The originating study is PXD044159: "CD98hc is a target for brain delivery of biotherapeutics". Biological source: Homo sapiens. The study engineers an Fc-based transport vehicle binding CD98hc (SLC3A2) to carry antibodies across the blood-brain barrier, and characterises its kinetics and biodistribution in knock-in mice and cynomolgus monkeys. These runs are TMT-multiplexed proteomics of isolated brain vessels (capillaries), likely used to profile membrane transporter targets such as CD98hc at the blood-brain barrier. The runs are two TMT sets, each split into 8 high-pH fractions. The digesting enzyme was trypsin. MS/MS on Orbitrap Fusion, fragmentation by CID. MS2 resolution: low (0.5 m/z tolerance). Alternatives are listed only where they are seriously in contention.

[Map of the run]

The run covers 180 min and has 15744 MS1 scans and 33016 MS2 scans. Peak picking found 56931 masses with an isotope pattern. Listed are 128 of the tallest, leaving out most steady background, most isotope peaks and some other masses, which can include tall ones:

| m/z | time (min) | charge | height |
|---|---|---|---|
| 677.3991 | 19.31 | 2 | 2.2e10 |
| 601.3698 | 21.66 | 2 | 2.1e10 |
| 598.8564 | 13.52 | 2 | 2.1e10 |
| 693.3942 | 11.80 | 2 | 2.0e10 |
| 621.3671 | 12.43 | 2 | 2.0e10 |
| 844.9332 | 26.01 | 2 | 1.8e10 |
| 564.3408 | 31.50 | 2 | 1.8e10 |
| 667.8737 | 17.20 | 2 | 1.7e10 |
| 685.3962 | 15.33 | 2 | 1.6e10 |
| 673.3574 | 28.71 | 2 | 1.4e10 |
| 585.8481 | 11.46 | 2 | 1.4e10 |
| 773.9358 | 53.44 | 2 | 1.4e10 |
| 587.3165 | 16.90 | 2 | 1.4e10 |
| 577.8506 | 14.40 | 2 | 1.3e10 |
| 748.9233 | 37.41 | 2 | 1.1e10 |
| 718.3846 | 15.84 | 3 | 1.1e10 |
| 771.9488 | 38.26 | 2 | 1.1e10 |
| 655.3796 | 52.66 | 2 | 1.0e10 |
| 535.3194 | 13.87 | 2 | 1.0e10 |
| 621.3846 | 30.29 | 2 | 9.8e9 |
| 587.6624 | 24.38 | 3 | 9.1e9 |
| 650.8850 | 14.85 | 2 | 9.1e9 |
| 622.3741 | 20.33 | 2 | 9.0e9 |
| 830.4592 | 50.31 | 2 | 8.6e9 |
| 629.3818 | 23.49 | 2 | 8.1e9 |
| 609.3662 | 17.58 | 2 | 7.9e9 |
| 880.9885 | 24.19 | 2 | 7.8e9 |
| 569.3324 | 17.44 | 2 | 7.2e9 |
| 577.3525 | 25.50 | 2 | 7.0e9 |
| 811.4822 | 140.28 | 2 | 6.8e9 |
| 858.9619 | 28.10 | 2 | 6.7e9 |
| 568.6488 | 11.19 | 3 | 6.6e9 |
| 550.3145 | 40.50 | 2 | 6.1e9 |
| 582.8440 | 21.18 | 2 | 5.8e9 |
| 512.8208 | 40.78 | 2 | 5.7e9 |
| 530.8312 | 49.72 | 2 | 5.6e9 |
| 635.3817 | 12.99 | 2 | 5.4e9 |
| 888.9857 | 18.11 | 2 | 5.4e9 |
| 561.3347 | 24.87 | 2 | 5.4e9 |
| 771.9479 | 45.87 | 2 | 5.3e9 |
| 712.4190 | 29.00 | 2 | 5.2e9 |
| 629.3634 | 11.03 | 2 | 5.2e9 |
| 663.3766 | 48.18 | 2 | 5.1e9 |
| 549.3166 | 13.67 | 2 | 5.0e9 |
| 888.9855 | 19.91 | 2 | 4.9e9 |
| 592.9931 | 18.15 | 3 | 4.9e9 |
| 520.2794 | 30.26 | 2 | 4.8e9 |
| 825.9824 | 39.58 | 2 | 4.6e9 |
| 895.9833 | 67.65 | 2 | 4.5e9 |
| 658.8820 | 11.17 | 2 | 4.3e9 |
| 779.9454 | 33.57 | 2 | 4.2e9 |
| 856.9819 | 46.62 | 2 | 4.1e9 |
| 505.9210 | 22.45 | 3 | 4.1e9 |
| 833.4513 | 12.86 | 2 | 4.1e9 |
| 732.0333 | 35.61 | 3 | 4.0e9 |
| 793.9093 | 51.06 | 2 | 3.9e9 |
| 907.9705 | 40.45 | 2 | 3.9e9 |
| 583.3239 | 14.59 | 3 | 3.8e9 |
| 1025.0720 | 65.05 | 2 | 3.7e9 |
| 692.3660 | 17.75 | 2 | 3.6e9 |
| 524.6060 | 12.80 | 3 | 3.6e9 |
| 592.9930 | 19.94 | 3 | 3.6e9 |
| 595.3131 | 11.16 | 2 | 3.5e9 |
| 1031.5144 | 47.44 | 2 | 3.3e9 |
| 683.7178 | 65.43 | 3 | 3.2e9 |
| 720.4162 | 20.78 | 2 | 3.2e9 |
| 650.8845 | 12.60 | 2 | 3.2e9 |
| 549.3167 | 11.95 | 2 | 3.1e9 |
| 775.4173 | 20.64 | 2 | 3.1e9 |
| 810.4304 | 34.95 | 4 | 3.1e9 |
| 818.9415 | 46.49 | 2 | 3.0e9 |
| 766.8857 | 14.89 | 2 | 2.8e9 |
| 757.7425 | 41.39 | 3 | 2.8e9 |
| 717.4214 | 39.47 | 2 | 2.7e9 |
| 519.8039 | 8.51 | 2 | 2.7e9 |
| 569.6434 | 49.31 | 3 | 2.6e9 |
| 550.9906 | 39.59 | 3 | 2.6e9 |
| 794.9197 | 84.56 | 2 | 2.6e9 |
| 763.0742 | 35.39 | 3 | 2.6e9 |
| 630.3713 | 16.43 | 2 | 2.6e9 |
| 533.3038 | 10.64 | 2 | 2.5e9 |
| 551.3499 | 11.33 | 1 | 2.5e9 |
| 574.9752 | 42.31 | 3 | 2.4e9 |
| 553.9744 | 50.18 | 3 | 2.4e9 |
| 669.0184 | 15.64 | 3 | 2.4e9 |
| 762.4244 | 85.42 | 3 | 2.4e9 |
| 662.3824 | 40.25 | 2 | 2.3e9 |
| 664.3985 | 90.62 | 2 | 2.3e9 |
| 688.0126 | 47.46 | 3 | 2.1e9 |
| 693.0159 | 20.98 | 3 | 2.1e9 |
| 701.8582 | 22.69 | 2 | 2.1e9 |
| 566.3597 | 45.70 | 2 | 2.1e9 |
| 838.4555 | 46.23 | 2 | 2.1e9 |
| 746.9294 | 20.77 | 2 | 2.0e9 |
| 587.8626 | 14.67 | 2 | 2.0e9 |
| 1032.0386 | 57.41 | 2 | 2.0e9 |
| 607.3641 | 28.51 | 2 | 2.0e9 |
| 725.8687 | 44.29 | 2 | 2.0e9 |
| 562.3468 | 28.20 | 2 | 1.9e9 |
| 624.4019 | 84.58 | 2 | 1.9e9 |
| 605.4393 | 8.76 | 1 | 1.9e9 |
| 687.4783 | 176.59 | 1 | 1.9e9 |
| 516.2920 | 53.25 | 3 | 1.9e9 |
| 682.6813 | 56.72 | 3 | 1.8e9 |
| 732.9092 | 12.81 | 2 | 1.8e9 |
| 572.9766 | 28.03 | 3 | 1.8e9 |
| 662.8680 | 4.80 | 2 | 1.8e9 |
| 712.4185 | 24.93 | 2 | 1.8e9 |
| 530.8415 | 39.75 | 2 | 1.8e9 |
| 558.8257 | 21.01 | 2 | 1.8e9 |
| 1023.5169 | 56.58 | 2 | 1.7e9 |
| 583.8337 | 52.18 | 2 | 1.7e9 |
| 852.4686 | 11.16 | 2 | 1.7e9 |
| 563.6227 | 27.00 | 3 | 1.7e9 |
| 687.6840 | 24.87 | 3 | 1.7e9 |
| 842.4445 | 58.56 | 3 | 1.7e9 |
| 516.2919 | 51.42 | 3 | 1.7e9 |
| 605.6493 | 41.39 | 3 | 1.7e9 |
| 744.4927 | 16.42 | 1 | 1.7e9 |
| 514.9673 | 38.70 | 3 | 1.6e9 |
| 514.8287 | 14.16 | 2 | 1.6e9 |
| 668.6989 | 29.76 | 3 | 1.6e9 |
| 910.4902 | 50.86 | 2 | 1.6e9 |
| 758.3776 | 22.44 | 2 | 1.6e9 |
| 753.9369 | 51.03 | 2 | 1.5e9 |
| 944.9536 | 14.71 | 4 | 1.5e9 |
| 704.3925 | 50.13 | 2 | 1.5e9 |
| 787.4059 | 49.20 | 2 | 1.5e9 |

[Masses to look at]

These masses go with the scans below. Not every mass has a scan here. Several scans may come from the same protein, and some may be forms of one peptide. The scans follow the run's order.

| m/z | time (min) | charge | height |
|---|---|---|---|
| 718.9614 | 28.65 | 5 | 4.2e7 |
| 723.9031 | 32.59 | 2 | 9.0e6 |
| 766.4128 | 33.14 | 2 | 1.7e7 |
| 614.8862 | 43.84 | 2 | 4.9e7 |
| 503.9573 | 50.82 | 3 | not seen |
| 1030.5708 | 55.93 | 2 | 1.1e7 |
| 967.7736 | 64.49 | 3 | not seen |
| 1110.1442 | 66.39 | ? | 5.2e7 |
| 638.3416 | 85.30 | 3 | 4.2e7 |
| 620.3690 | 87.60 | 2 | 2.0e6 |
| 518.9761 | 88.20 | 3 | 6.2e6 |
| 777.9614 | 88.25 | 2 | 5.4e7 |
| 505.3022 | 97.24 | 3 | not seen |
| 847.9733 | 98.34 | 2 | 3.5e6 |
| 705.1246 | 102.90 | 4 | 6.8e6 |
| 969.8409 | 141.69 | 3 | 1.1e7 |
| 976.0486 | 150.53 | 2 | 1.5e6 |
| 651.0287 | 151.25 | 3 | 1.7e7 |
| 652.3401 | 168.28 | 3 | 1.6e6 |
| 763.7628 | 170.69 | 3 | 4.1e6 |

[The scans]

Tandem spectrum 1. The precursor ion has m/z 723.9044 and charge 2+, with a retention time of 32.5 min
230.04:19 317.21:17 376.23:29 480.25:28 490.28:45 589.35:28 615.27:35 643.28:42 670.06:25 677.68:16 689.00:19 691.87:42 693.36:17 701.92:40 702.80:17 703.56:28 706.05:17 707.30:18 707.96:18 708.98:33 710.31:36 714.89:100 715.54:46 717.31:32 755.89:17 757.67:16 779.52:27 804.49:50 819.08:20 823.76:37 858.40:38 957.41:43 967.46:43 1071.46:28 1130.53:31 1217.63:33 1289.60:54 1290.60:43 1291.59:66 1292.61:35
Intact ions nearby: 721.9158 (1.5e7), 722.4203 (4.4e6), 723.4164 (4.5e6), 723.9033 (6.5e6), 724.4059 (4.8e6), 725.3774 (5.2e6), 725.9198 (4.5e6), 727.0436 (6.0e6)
Fragment assignments: 376.23 y1 +K[TMT6plex] | 490.28 y2 +N | 589.35 y3 +V | 717.31 y4 +Q | 804.49 y5 +S | 967.46 y6 +Y | 1130.53 y7 +Y | 317.21 b1 +[TMT6plex]-S | 480.25 b2 +Y | 643.28 b3 +Y | 858.40 b5 +SQ | 957.41 b6 +V | 1071.46 b7 +N | 615.27 a3 | 714.89 precursor-H2O^2
Leading candidate: [TMT6plex]-SYYSQVNK[TMT6plex] (very high)

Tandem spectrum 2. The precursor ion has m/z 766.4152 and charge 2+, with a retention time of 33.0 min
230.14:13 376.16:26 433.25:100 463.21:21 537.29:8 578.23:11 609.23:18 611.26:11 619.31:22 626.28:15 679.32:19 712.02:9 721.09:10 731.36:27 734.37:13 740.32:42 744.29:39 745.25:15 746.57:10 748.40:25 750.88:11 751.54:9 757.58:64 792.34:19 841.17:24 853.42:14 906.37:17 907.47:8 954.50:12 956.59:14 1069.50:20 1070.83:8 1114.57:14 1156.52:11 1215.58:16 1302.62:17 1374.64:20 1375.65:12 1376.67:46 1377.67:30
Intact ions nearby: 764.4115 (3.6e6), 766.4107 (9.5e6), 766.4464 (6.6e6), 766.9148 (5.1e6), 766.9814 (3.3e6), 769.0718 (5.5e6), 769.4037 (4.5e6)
Fragment assignments: 376.16 y1 +K[TMT6plex] | 463.21 y2 +S | 626.28 y3 +Y | 740.32 y4 +N | 853.42 y5 +I | 954.50 y6 +T | 1114.57 y7 +C[Carbamidomethyl] | 1215.58 y8 +T | 578.23 b3 +[TMT6plex]-STC[Carbamidomethyl] | 679.32 b4 +T | 792.34 b5 +I | 906.37 b6 +N | 1069.50 b7 +Y | 1156.52 b8 +S | 609.23 y3-NH3 | 757.58 precursor-H2O^2 | 907.47 b6 13C
Leading candidate: [TMT6plex]-STC[Carbamidomethyl]TINYSK[TMT6plex] (very high)

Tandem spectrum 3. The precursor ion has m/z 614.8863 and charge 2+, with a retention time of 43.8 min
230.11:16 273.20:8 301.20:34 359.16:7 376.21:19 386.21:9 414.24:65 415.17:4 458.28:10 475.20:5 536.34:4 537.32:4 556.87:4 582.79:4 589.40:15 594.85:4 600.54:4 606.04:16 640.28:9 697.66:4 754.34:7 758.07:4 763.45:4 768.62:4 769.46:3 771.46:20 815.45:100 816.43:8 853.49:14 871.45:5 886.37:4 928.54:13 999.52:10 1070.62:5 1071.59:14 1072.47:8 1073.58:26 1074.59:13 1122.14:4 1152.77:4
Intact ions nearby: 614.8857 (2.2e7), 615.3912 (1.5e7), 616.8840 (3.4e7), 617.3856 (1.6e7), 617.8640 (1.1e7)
Fragment assignments: 376.21 y1 +K[TMT6plex] | 475.20 y2 +V | 589.40 y3 +N | 815.45 y5 +PE | 928.54 y6 +L | 301.20 b1 +[TMT6plex]-A | 414.24 b2 +L | 640.28 b4 +PE | 754.34 b5 +N | 853.49 b6 +V | 359.16 y1-NH3 | 458.28 y2-NH3 | 273.20 a1 | 386.21 a2 | 606.04 precursor-H2O^2 | 415.17 b2 13C | 816.43 y5 13C
Leading candidate: [TMT6plex]-ALPENVK[TMT6plex] (very high)

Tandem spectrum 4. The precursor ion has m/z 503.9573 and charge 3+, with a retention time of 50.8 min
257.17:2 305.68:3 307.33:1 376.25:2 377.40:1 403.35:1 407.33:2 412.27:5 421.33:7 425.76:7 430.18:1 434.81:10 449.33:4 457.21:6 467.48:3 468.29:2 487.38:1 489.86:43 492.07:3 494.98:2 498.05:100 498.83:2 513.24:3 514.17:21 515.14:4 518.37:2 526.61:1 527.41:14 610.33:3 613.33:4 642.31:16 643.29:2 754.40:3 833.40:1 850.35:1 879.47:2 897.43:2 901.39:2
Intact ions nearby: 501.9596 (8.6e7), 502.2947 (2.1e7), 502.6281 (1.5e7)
Fragment assignments: 434.81 y7^2 | 514.17 b3 +[TMT6plex]-GAR | 642.31 b4 +Q
Leading candidate: [TMT6plex]-GARQPQQPRSR (high)

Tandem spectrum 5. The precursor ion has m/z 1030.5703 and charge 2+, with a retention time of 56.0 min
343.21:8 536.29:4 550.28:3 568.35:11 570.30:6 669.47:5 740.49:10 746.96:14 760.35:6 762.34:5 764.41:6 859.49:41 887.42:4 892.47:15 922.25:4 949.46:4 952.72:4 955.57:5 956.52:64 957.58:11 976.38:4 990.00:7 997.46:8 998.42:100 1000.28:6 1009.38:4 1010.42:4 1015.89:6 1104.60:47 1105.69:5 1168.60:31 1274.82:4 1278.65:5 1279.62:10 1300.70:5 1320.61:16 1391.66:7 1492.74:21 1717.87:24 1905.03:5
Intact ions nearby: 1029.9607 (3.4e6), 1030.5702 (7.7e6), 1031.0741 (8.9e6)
Fragment assignments: 536.29 y2 +C[Carbamidomethyl]K[TMT6plex] | 760.35 y4 +SH | 859.49 y5 +V | 956.52 y6 +P | 1168.60 y8 +PD | 1492.74 y11 +PVQ | 746.96 y11^2 | 1717.87 y13 +PQ | 343.21 b1 +[TMT6plex]-L | 568.35 b3 +PQ | 764.41 b5 +PV | 892.47 b6 +Q | 1104.60 b8 +PD | 1300.70 b10 +PV | 1278.65 y9-H2O | 1279.62 y9-NH3 | 550.28 b3-H2O | 957.58 y6 13C | 1105.69 b8 13C
Leading candidate: [TMT6plex]-LPQPVQPDPVSHC[Carbamidomethyl]K[TMT6plex] (very high)

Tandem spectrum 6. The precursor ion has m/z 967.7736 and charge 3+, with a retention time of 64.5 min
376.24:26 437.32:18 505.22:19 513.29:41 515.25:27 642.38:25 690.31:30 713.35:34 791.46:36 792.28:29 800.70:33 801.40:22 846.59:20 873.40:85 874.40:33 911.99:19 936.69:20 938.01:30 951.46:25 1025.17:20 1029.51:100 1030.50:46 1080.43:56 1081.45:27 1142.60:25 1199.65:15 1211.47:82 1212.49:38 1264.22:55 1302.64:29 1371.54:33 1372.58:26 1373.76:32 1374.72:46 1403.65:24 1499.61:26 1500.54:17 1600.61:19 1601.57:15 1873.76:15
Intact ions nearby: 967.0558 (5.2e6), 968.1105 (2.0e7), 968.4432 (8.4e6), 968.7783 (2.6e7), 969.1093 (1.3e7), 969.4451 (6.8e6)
Fragment assignments: 376.24 y1 +K[TMT6plex] | 513.29 y2 +H | 642.38 y3 +E | 713.35 y4 +A | 873.40 y5 +C[Carbamidomethyl] | 437.32 y5^2 | 1029.51 y7 +GV | 515.25 y7^2 | 1142.60 y8 +L | 1302.64 y9 +C[Carbamidomethyl] | 1403.65 y10 +T | 505.22 b2 +[TMT6plex]-FQ | 690.31 b4 +GQ | 951.46 b6 +TC[Carbamidomethyl] | 1080.43 b7 +E | 800.70 b11^2 | 936.69 b13^2 +C[Carbamidomethyl]L | 791.46 b5 or b11-H2O^2 | 874.40 y5 13C | 1030.50 y7 13C | 1081.45 b7 13C
Leading candidate: [TMT6plex]-FQGQTC[Carbamidomethyl]EM[Oxidation]C[Carbamidomethyl]Q[Ammonia-loss]TC[Carbamidomethyl]LGVC[Carbamidomethyl]AEHK[TMT6plex] (low)

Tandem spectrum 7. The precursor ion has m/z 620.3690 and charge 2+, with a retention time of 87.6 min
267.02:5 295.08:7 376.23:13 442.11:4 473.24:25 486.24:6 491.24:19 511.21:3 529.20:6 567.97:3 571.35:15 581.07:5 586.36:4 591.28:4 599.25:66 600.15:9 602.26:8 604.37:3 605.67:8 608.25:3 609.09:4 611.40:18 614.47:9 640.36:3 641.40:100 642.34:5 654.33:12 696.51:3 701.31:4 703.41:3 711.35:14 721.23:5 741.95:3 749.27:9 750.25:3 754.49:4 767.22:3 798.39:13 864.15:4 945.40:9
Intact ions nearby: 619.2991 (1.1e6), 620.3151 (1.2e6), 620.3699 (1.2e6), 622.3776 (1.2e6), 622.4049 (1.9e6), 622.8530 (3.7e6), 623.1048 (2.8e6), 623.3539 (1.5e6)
Fragment assignments: 376.23 y1 +K[TMT6plex] | 473.24 y2 +P | 641.40 y4 +PA | 754.49 y5 +I | 486.24 b4 | 599.25 b5 +I | 749.27 b7-H2O | 611.40 precursor-H2O^2 | 600.15 b5 13C | 642.34 y4 13C | 750.25 b7-H2O 13C
Leading candidate: IWADIPAPK[TMT6plex] (very high)

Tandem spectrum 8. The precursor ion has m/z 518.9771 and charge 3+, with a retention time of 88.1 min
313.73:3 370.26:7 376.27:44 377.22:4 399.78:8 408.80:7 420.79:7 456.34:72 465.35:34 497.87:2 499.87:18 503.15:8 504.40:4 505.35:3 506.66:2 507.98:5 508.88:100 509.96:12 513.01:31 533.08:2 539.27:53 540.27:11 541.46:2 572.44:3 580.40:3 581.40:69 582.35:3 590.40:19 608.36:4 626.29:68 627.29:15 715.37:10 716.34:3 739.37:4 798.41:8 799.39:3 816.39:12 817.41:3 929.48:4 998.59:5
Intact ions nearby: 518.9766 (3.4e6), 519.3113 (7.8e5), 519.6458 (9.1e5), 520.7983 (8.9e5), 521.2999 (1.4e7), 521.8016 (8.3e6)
Fragment assignments: 376.27 y1 +K[TMT6plex] | 539.27 y2 +Y | 626.29 y3 +S | 313.73 y3^2 | 739.37 y4 +I | 370.26 y4^2 | 420.79 y5^2 +T | 715.37 b5 | 816.39 b6 +T | 408.80 b6^2 | 929.48 b7 +I | 465.35 b7^2 | 508.88 b8^2 +S | 590.40 b9^2 +Y | 608.36 y3-H2O | 798.41 b6-H2O | 399.78 b6-H2O^2 | 456.34 b7-H2O^2 | 998.59 b8-H2O | 499.87 b8-H2O^2 | 581.40 b9-H2O^2 | 513.01 precursor-H2O^3 | 377.22 y1 13C | 540.27 y2 13C | 627.29 y3 13C | 716.34 b5 13C | 799.39 b6-H2O 13C | 817.41 b6 13C
Leading candidate: [TMT6plex]-LSEGVTISYK[TMT6plex] (very high)

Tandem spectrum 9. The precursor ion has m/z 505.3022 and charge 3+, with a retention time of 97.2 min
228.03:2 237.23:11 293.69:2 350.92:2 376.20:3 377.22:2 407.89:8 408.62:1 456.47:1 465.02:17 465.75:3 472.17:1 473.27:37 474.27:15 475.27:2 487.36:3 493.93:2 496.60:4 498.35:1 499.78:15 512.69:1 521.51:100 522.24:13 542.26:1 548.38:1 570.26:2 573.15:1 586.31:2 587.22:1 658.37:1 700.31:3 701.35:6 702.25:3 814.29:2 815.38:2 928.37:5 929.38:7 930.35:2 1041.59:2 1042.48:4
Fragment assignments: 376.20 y1 +K[TMT6plex] | 473.27 y2 +P | 237.23 y2^2 | 586.31 y3 +L | 293.69 y3^2 | 700.31 y4 +N | 701.35 b4 | 407.89 b5^2 +L | 928.37 b6 +N | 465.02 b6^2 | 1041.59 b7 +L | 521.51 b7^2 | 570.26 b8^2 +P | 474.27 y2 13C | 702.25 b4 13C
Leading candidate: [TMT6plex]-DINELNLPK[TMT6plex] (high); else [TMT6plex]-ENNFPPLPK[TMT6plex] (very low)
More than one peptide fits the precursor and some of the fragments.

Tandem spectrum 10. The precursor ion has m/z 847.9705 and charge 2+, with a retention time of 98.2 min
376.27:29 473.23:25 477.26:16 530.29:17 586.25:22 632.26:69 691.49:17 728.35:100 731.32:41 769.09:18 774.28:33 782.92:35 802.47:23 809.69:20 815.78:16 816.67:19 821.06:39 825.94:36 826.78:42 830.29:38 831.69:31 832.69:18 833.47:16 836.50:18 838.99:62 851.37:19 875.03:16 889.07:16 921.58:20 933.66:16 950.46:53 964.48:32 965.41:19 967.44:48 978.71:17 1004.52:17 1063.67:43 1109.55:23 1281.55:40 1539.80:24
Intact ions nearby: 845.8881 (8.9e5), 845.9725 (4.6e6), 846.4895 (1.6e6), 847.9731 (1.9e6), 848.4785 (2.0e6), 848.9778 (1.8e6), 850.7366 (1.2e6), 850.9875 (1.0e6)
Fragment assignments: 376.27 y1 +K[TMT6plex] | 477.26 y2 +T | 691.49 y4 +TI | 851.37 y5 +C[Carbamidomethyl] | 964.48 y6 +L | 1063.67 y7 +V | 632.26 b4 | 731.32 b5 +V | 1004.52 b7 +LC[Carbamidomethyl] | 838.99 precursor-H2O^2 | 965.41 y6 13C
Leading candidate: [TMT6plex]-EASDVLC[Carbamidomethyl]TITK[TMT6plex] (very high)

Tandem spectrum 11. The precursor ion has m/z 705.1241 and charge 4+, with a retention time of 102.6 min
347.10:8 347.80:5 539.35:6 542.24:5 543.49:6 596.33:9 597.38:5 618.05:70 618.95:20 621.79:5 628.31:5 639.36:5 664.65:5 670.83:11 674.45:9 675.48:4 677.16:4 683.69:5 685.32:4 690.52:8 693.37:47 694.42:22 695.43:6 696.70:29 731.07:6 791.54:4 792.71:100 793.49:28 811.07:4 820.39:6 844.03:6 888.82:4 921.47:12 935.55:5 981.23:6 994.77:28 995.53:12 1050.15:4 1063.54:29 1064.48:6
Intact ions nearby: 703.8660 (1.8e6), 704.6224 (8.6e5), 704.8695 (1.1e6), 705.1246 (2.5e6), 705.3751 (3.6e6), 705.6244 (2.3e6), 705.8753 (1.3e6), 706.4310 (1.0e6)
Fragment assignments: 539.35 y2 +YK[TMT6plex] | 596.33 y3 +G | 693.37 y4 +P | 347.10 y4^2 | 618.05 y8^2 | 685.32 b4 | 792.71 b12^2 | 921.47 b14^2 +PC[Carbamidomethyl] | 994.77 b15^2 +F | 1063.54 b16^2 +H | 694.42 y4 13C
Leading candidate: [TMT6plex]-DIQVASNEILRDPC[Carbamidomethyl]FHPGYK[TMT6plex] (high)

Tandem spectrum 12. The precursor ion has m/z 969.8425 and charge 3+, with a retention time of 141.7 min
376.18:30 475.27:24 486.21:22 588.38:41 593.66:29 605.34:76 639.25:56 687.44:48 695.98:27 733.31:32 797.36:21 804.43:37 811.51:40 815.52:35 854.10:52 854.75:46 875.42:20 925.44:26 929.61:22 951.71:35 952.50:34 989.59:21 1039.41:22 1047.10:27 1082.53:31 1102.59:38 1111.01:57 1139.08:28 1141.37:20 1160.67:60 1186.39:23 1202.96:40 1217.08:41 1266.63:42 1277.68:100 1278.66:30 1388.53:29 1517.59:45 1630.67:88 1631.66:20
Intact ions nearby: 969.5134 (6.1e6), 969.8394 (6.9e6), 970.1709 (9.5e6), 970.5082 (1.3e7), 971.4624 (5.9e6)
Fragment assignments: 376.18 y1 +K[TMT6plex] | 475.27 y2 +V | 588.38 y3 +L | 687.44 y4 +V | 815.52 y5 +Q | 1277.68 y9 | 639.25 y9^2 | 695.98 y10^2 +I | 797.36 b4 | 925.44 b5 +Q | 1039.41 b6 +N | 1186.39 b7 +F | 593.66 b7^2 | 1388.53 b9 +SD | 1517.59 b10 +E | 1630.67 b11 +I | 1047.10 b15^2 | 1111.01 b16^2 +Q | 1160.67 b17^2 +V | 1217.08 b18^2 +L | 1266.63 b19^2 +V | 1278.66 y9 13C | 1631.66 b11 13C
Leading candidate: [TMT6plex]-PC[Carbamidomethyl]FYQNFSDEIPVEHQVLVK[TMT6plex] (very high)

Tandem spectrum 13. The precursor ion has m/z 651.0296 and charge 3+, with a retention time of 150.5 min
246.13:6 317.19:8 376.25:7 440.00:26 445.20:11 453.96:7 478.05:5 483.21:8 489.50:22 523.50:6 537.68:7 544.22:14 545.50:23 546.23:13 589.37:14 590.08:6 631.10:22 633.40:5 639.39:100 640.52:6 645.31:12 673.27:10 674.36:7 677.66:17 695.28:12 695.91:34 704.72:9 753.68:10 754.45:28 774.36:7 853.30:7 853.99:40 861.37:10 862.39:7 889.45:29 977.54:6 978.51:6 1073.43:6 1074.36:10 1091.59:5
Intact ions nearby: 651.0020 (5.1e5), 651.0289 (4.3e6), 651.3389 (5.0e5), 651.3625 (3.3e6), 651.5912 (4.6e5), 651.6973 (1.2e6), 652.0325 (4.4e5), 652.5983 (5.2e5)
Fragment assignments: 246.13 y2 +AR | 317.19 y3 +A | 445.20 y4 +Q | 544.22 y5 +V | 673.27 y6 +E | 774.36 y7 +T | 861.37 y8 +S | 523.50 y10^2 +AL | 977.54 b7 | 546.23 b8^2 +L | 589.37 b9^2 +S | 639.39 b10^2 +T | 704.72 b11^2 +E | 753.68 b12^2 +V | 853.30 b14^2 +QA | 695.28 b11-H2O^2 | 889.45 b15^2 or b6-NH3 | 645.31 precursor-H2O^3
Leading candidate: [TMT6plex]-VYDSVLALSTEVQAAR (high)

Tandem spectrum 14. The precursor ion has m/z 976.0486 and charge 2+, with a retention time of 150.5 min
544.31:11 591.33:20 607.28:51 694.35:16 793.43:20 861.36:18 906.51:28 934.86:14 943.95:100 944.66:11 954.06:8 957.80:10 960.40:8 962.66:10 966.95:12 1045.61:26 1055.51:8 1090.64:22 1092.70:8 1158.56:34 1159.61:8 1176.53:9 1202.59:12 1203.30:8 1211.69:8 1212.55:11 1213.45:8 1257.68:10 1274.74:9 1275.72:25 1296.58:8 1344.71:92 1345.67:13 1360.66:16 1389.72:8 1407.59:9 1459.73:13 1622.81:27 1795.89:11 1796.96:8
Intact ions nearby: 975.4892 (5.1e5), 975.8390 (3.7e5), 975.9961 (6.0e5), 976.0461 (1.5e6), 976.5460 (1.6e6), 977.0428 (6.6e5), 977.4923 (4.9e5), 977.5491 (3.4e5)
Fragment assignments: 544.31 y5 | 861.36 y8 +STE | 1045.61 y10 +AL | 1158.56 y11 +L | 1257.68 y12 +V | 1344.71 y13 +S | 1459.73 y14 +D | 1622.81 y15 +Y | 607.28 b3 +[TMT6plex]-VYD | 694.35 b4 +S | 793.43 b5 +V | 906.51 b6 +L | 1090.64 b8 +AL | 1407.59 b11 +STE | 960.40 b7-NH3 | 1389.72 b11-H2O | 966.95 precursor-H2O^2 | 1345.67 y13 13C
Leading candidate: [TMT6plex]-VYDSVLALSTEVQAAR (high)

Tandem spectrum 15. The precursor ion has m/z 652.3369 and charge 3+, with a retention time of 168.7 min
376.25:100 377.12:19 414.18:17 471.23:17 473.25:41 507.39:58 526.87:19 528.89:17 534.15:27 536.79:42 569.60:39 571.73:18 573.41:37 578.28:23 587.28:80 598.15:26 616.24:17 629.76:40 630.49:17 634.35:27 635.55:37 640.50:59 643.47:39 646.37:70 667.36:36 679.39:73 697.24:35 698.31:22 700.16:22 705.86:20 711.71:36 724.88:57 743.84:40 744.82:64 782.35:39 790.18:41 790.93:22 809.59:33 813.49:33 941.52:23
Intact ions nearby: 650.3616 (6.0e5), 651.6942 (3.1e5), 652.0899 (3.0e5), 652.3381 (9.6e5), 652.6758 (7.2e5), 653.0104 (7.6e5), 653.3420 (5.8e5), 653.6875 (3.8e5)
Fragment assignments: 376.25 y1 +K[TMT6plex] | 507.39 y2 +M | 667.36 y3 +C[Carbamidomethyl] | 782.35 y4 +D | 571.73 y7^2 +QMT | 813.49 b5 | 941.52 b6 +Q | 471.23 b6^2 | 536.79 b7^2 +M | 724.88 b10^2 +TDC[Carbamidomethyl] | 578.28 b8-H2O^2 | 587.28 b3 or b8^2 | 646.37 precursor-H2O^3 | 377.12 y1 13C
Leading candidate: [TMT6plex]-LEDIIQMTDC[Carbamidomethyl]MK[TMT6plex] (very high)

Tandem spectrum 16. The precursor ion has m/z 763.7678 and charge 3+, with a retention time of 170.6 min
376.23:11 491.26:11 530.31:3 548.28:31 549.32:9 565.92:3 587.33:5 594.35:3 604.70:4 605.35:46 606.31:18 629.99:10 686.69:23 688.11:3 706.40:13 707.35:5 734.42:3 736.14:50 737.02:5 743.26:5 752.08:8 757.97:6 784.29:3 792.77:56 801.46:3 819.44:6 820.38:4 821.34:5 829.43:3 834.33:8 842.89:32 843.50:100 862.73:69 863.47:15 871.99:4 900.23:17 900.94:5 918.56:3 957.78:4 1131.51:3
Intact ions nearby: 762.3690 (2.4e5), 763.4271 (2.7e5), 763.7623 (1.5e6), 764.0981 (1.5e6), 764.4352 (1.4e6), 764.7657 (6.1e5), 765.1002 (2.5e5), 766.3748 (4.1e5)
Fragment assignments: none made
Leading candidate: unidentified

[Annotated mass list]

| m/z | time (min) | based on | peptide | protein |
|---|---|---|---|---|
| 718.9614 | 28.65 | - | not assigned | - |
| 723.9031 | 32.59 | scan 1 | [TMT6plex]-SYYSQVNK[TMT6plex] | SCAI |
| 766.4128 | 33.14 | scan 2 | [TMT6plex]-STC[Carbamidomethyl]TINYSK[TMT6plex] | ALDH7A1 |
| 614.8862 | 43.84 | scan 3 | [TMT6plex]-ALPENVK[TMT6plex] | ENTPD1 (or a close relative) |
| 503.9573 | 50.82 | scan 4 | [TMT6plex]-GARQPQQPRSR | SCAI |
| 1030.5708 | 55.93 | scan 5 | [TMT6plex]-LPQPVQPDPVSHC[Carbamidomethyl]K[TMT6plex] | ITGB1 |
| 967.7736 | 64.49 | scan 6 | [TMT6plex]-FQGQTC[Carbamidomethyl]EM[Oxidation]C[Carbamidomethyl]Q[Ammonia-loss]TC[Carbamidomethyl]LGVC[Carbamidomethyl]AEHK[TMT6plex] (only a guess) | ITGB1, if the peptide is right |
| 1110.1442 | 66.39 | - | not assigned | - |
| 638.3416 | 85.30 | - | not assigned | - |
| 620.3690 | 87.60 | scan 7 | IWADIPAPK[TMT6plex] | ALDH7A1 |
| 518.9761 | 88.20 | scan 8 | [TMT6plex]-LSEGVTISYK[TMT6plex] | ITGB1 |
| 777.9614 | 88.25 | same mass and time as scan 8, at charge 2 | [TMT6plex]-LSEGVTISYK[TMT6plex] | ITGB1 |
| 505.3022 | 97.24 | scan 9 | [TMT6plex]-DINELNLPK[TMT6plex] | UBE2M |
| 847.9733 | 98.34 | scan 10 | [TMT6plex]-EASDVLC[Carbamidomethyl]TITK[TMT6plex] | RPS6KA2 |
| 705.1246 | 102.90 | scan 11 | [TMT6plex]-DIQVASNEILRDPC[Carbamidomethyl]FHPGYK[TMT6plex] | ENTPD1 |
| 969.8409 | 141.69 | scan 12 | [TMT6plex]-PC[Carbamidomethyl]FYQNFSDEIPVEHQVLVK[TMT6plex] | SCAMP4 |
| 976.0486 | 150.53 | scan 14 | [TMT6plex]-VYDSVLALSTEVQAAR | CLDN5 |
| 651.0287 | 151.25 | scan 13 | [TMT6plex]-VYDSVLALSTEVQAAR | CLDN5 |
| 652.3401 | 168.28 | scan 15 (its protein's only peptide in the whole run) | [TMT6plex]-LEDIIQMTDC[Carbamidomethyl]MK[TMT6plex] | RASGRF2 (rests on one peptide) |
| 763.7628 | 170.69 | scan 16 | not assigned | - |

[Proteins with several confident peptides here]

- Scans 1 and 4: 2 peptides of Protein SCAI (SCAI, Q8N9R8). These scans cover residues 4-14 and 161-168 of its 606 residues.
- Scans 2 and 7: 2 peptides of Alpha-aminoadipic semialdehyde dehydrogenase (ALDH7A1, P49419). These scans cover residues 101-109 and 520-528 of its 539 residues.
- Scans 3 and 11: 2 peptides of Ectonucleoside triphosphate diphosphohydrolase 1 (ENTPD1, P49961). These scans cover residues 42-48 and 269-288 of its 510 residues. 1 of the peptides could also come from a close relative.
- Scans 5 and 8: 2 peptides of Integrin beta-1 (ITGB1, P05556). These scans cover residues 389-398 and 679-692 of its 798 residues. Scan 6 may belong here too.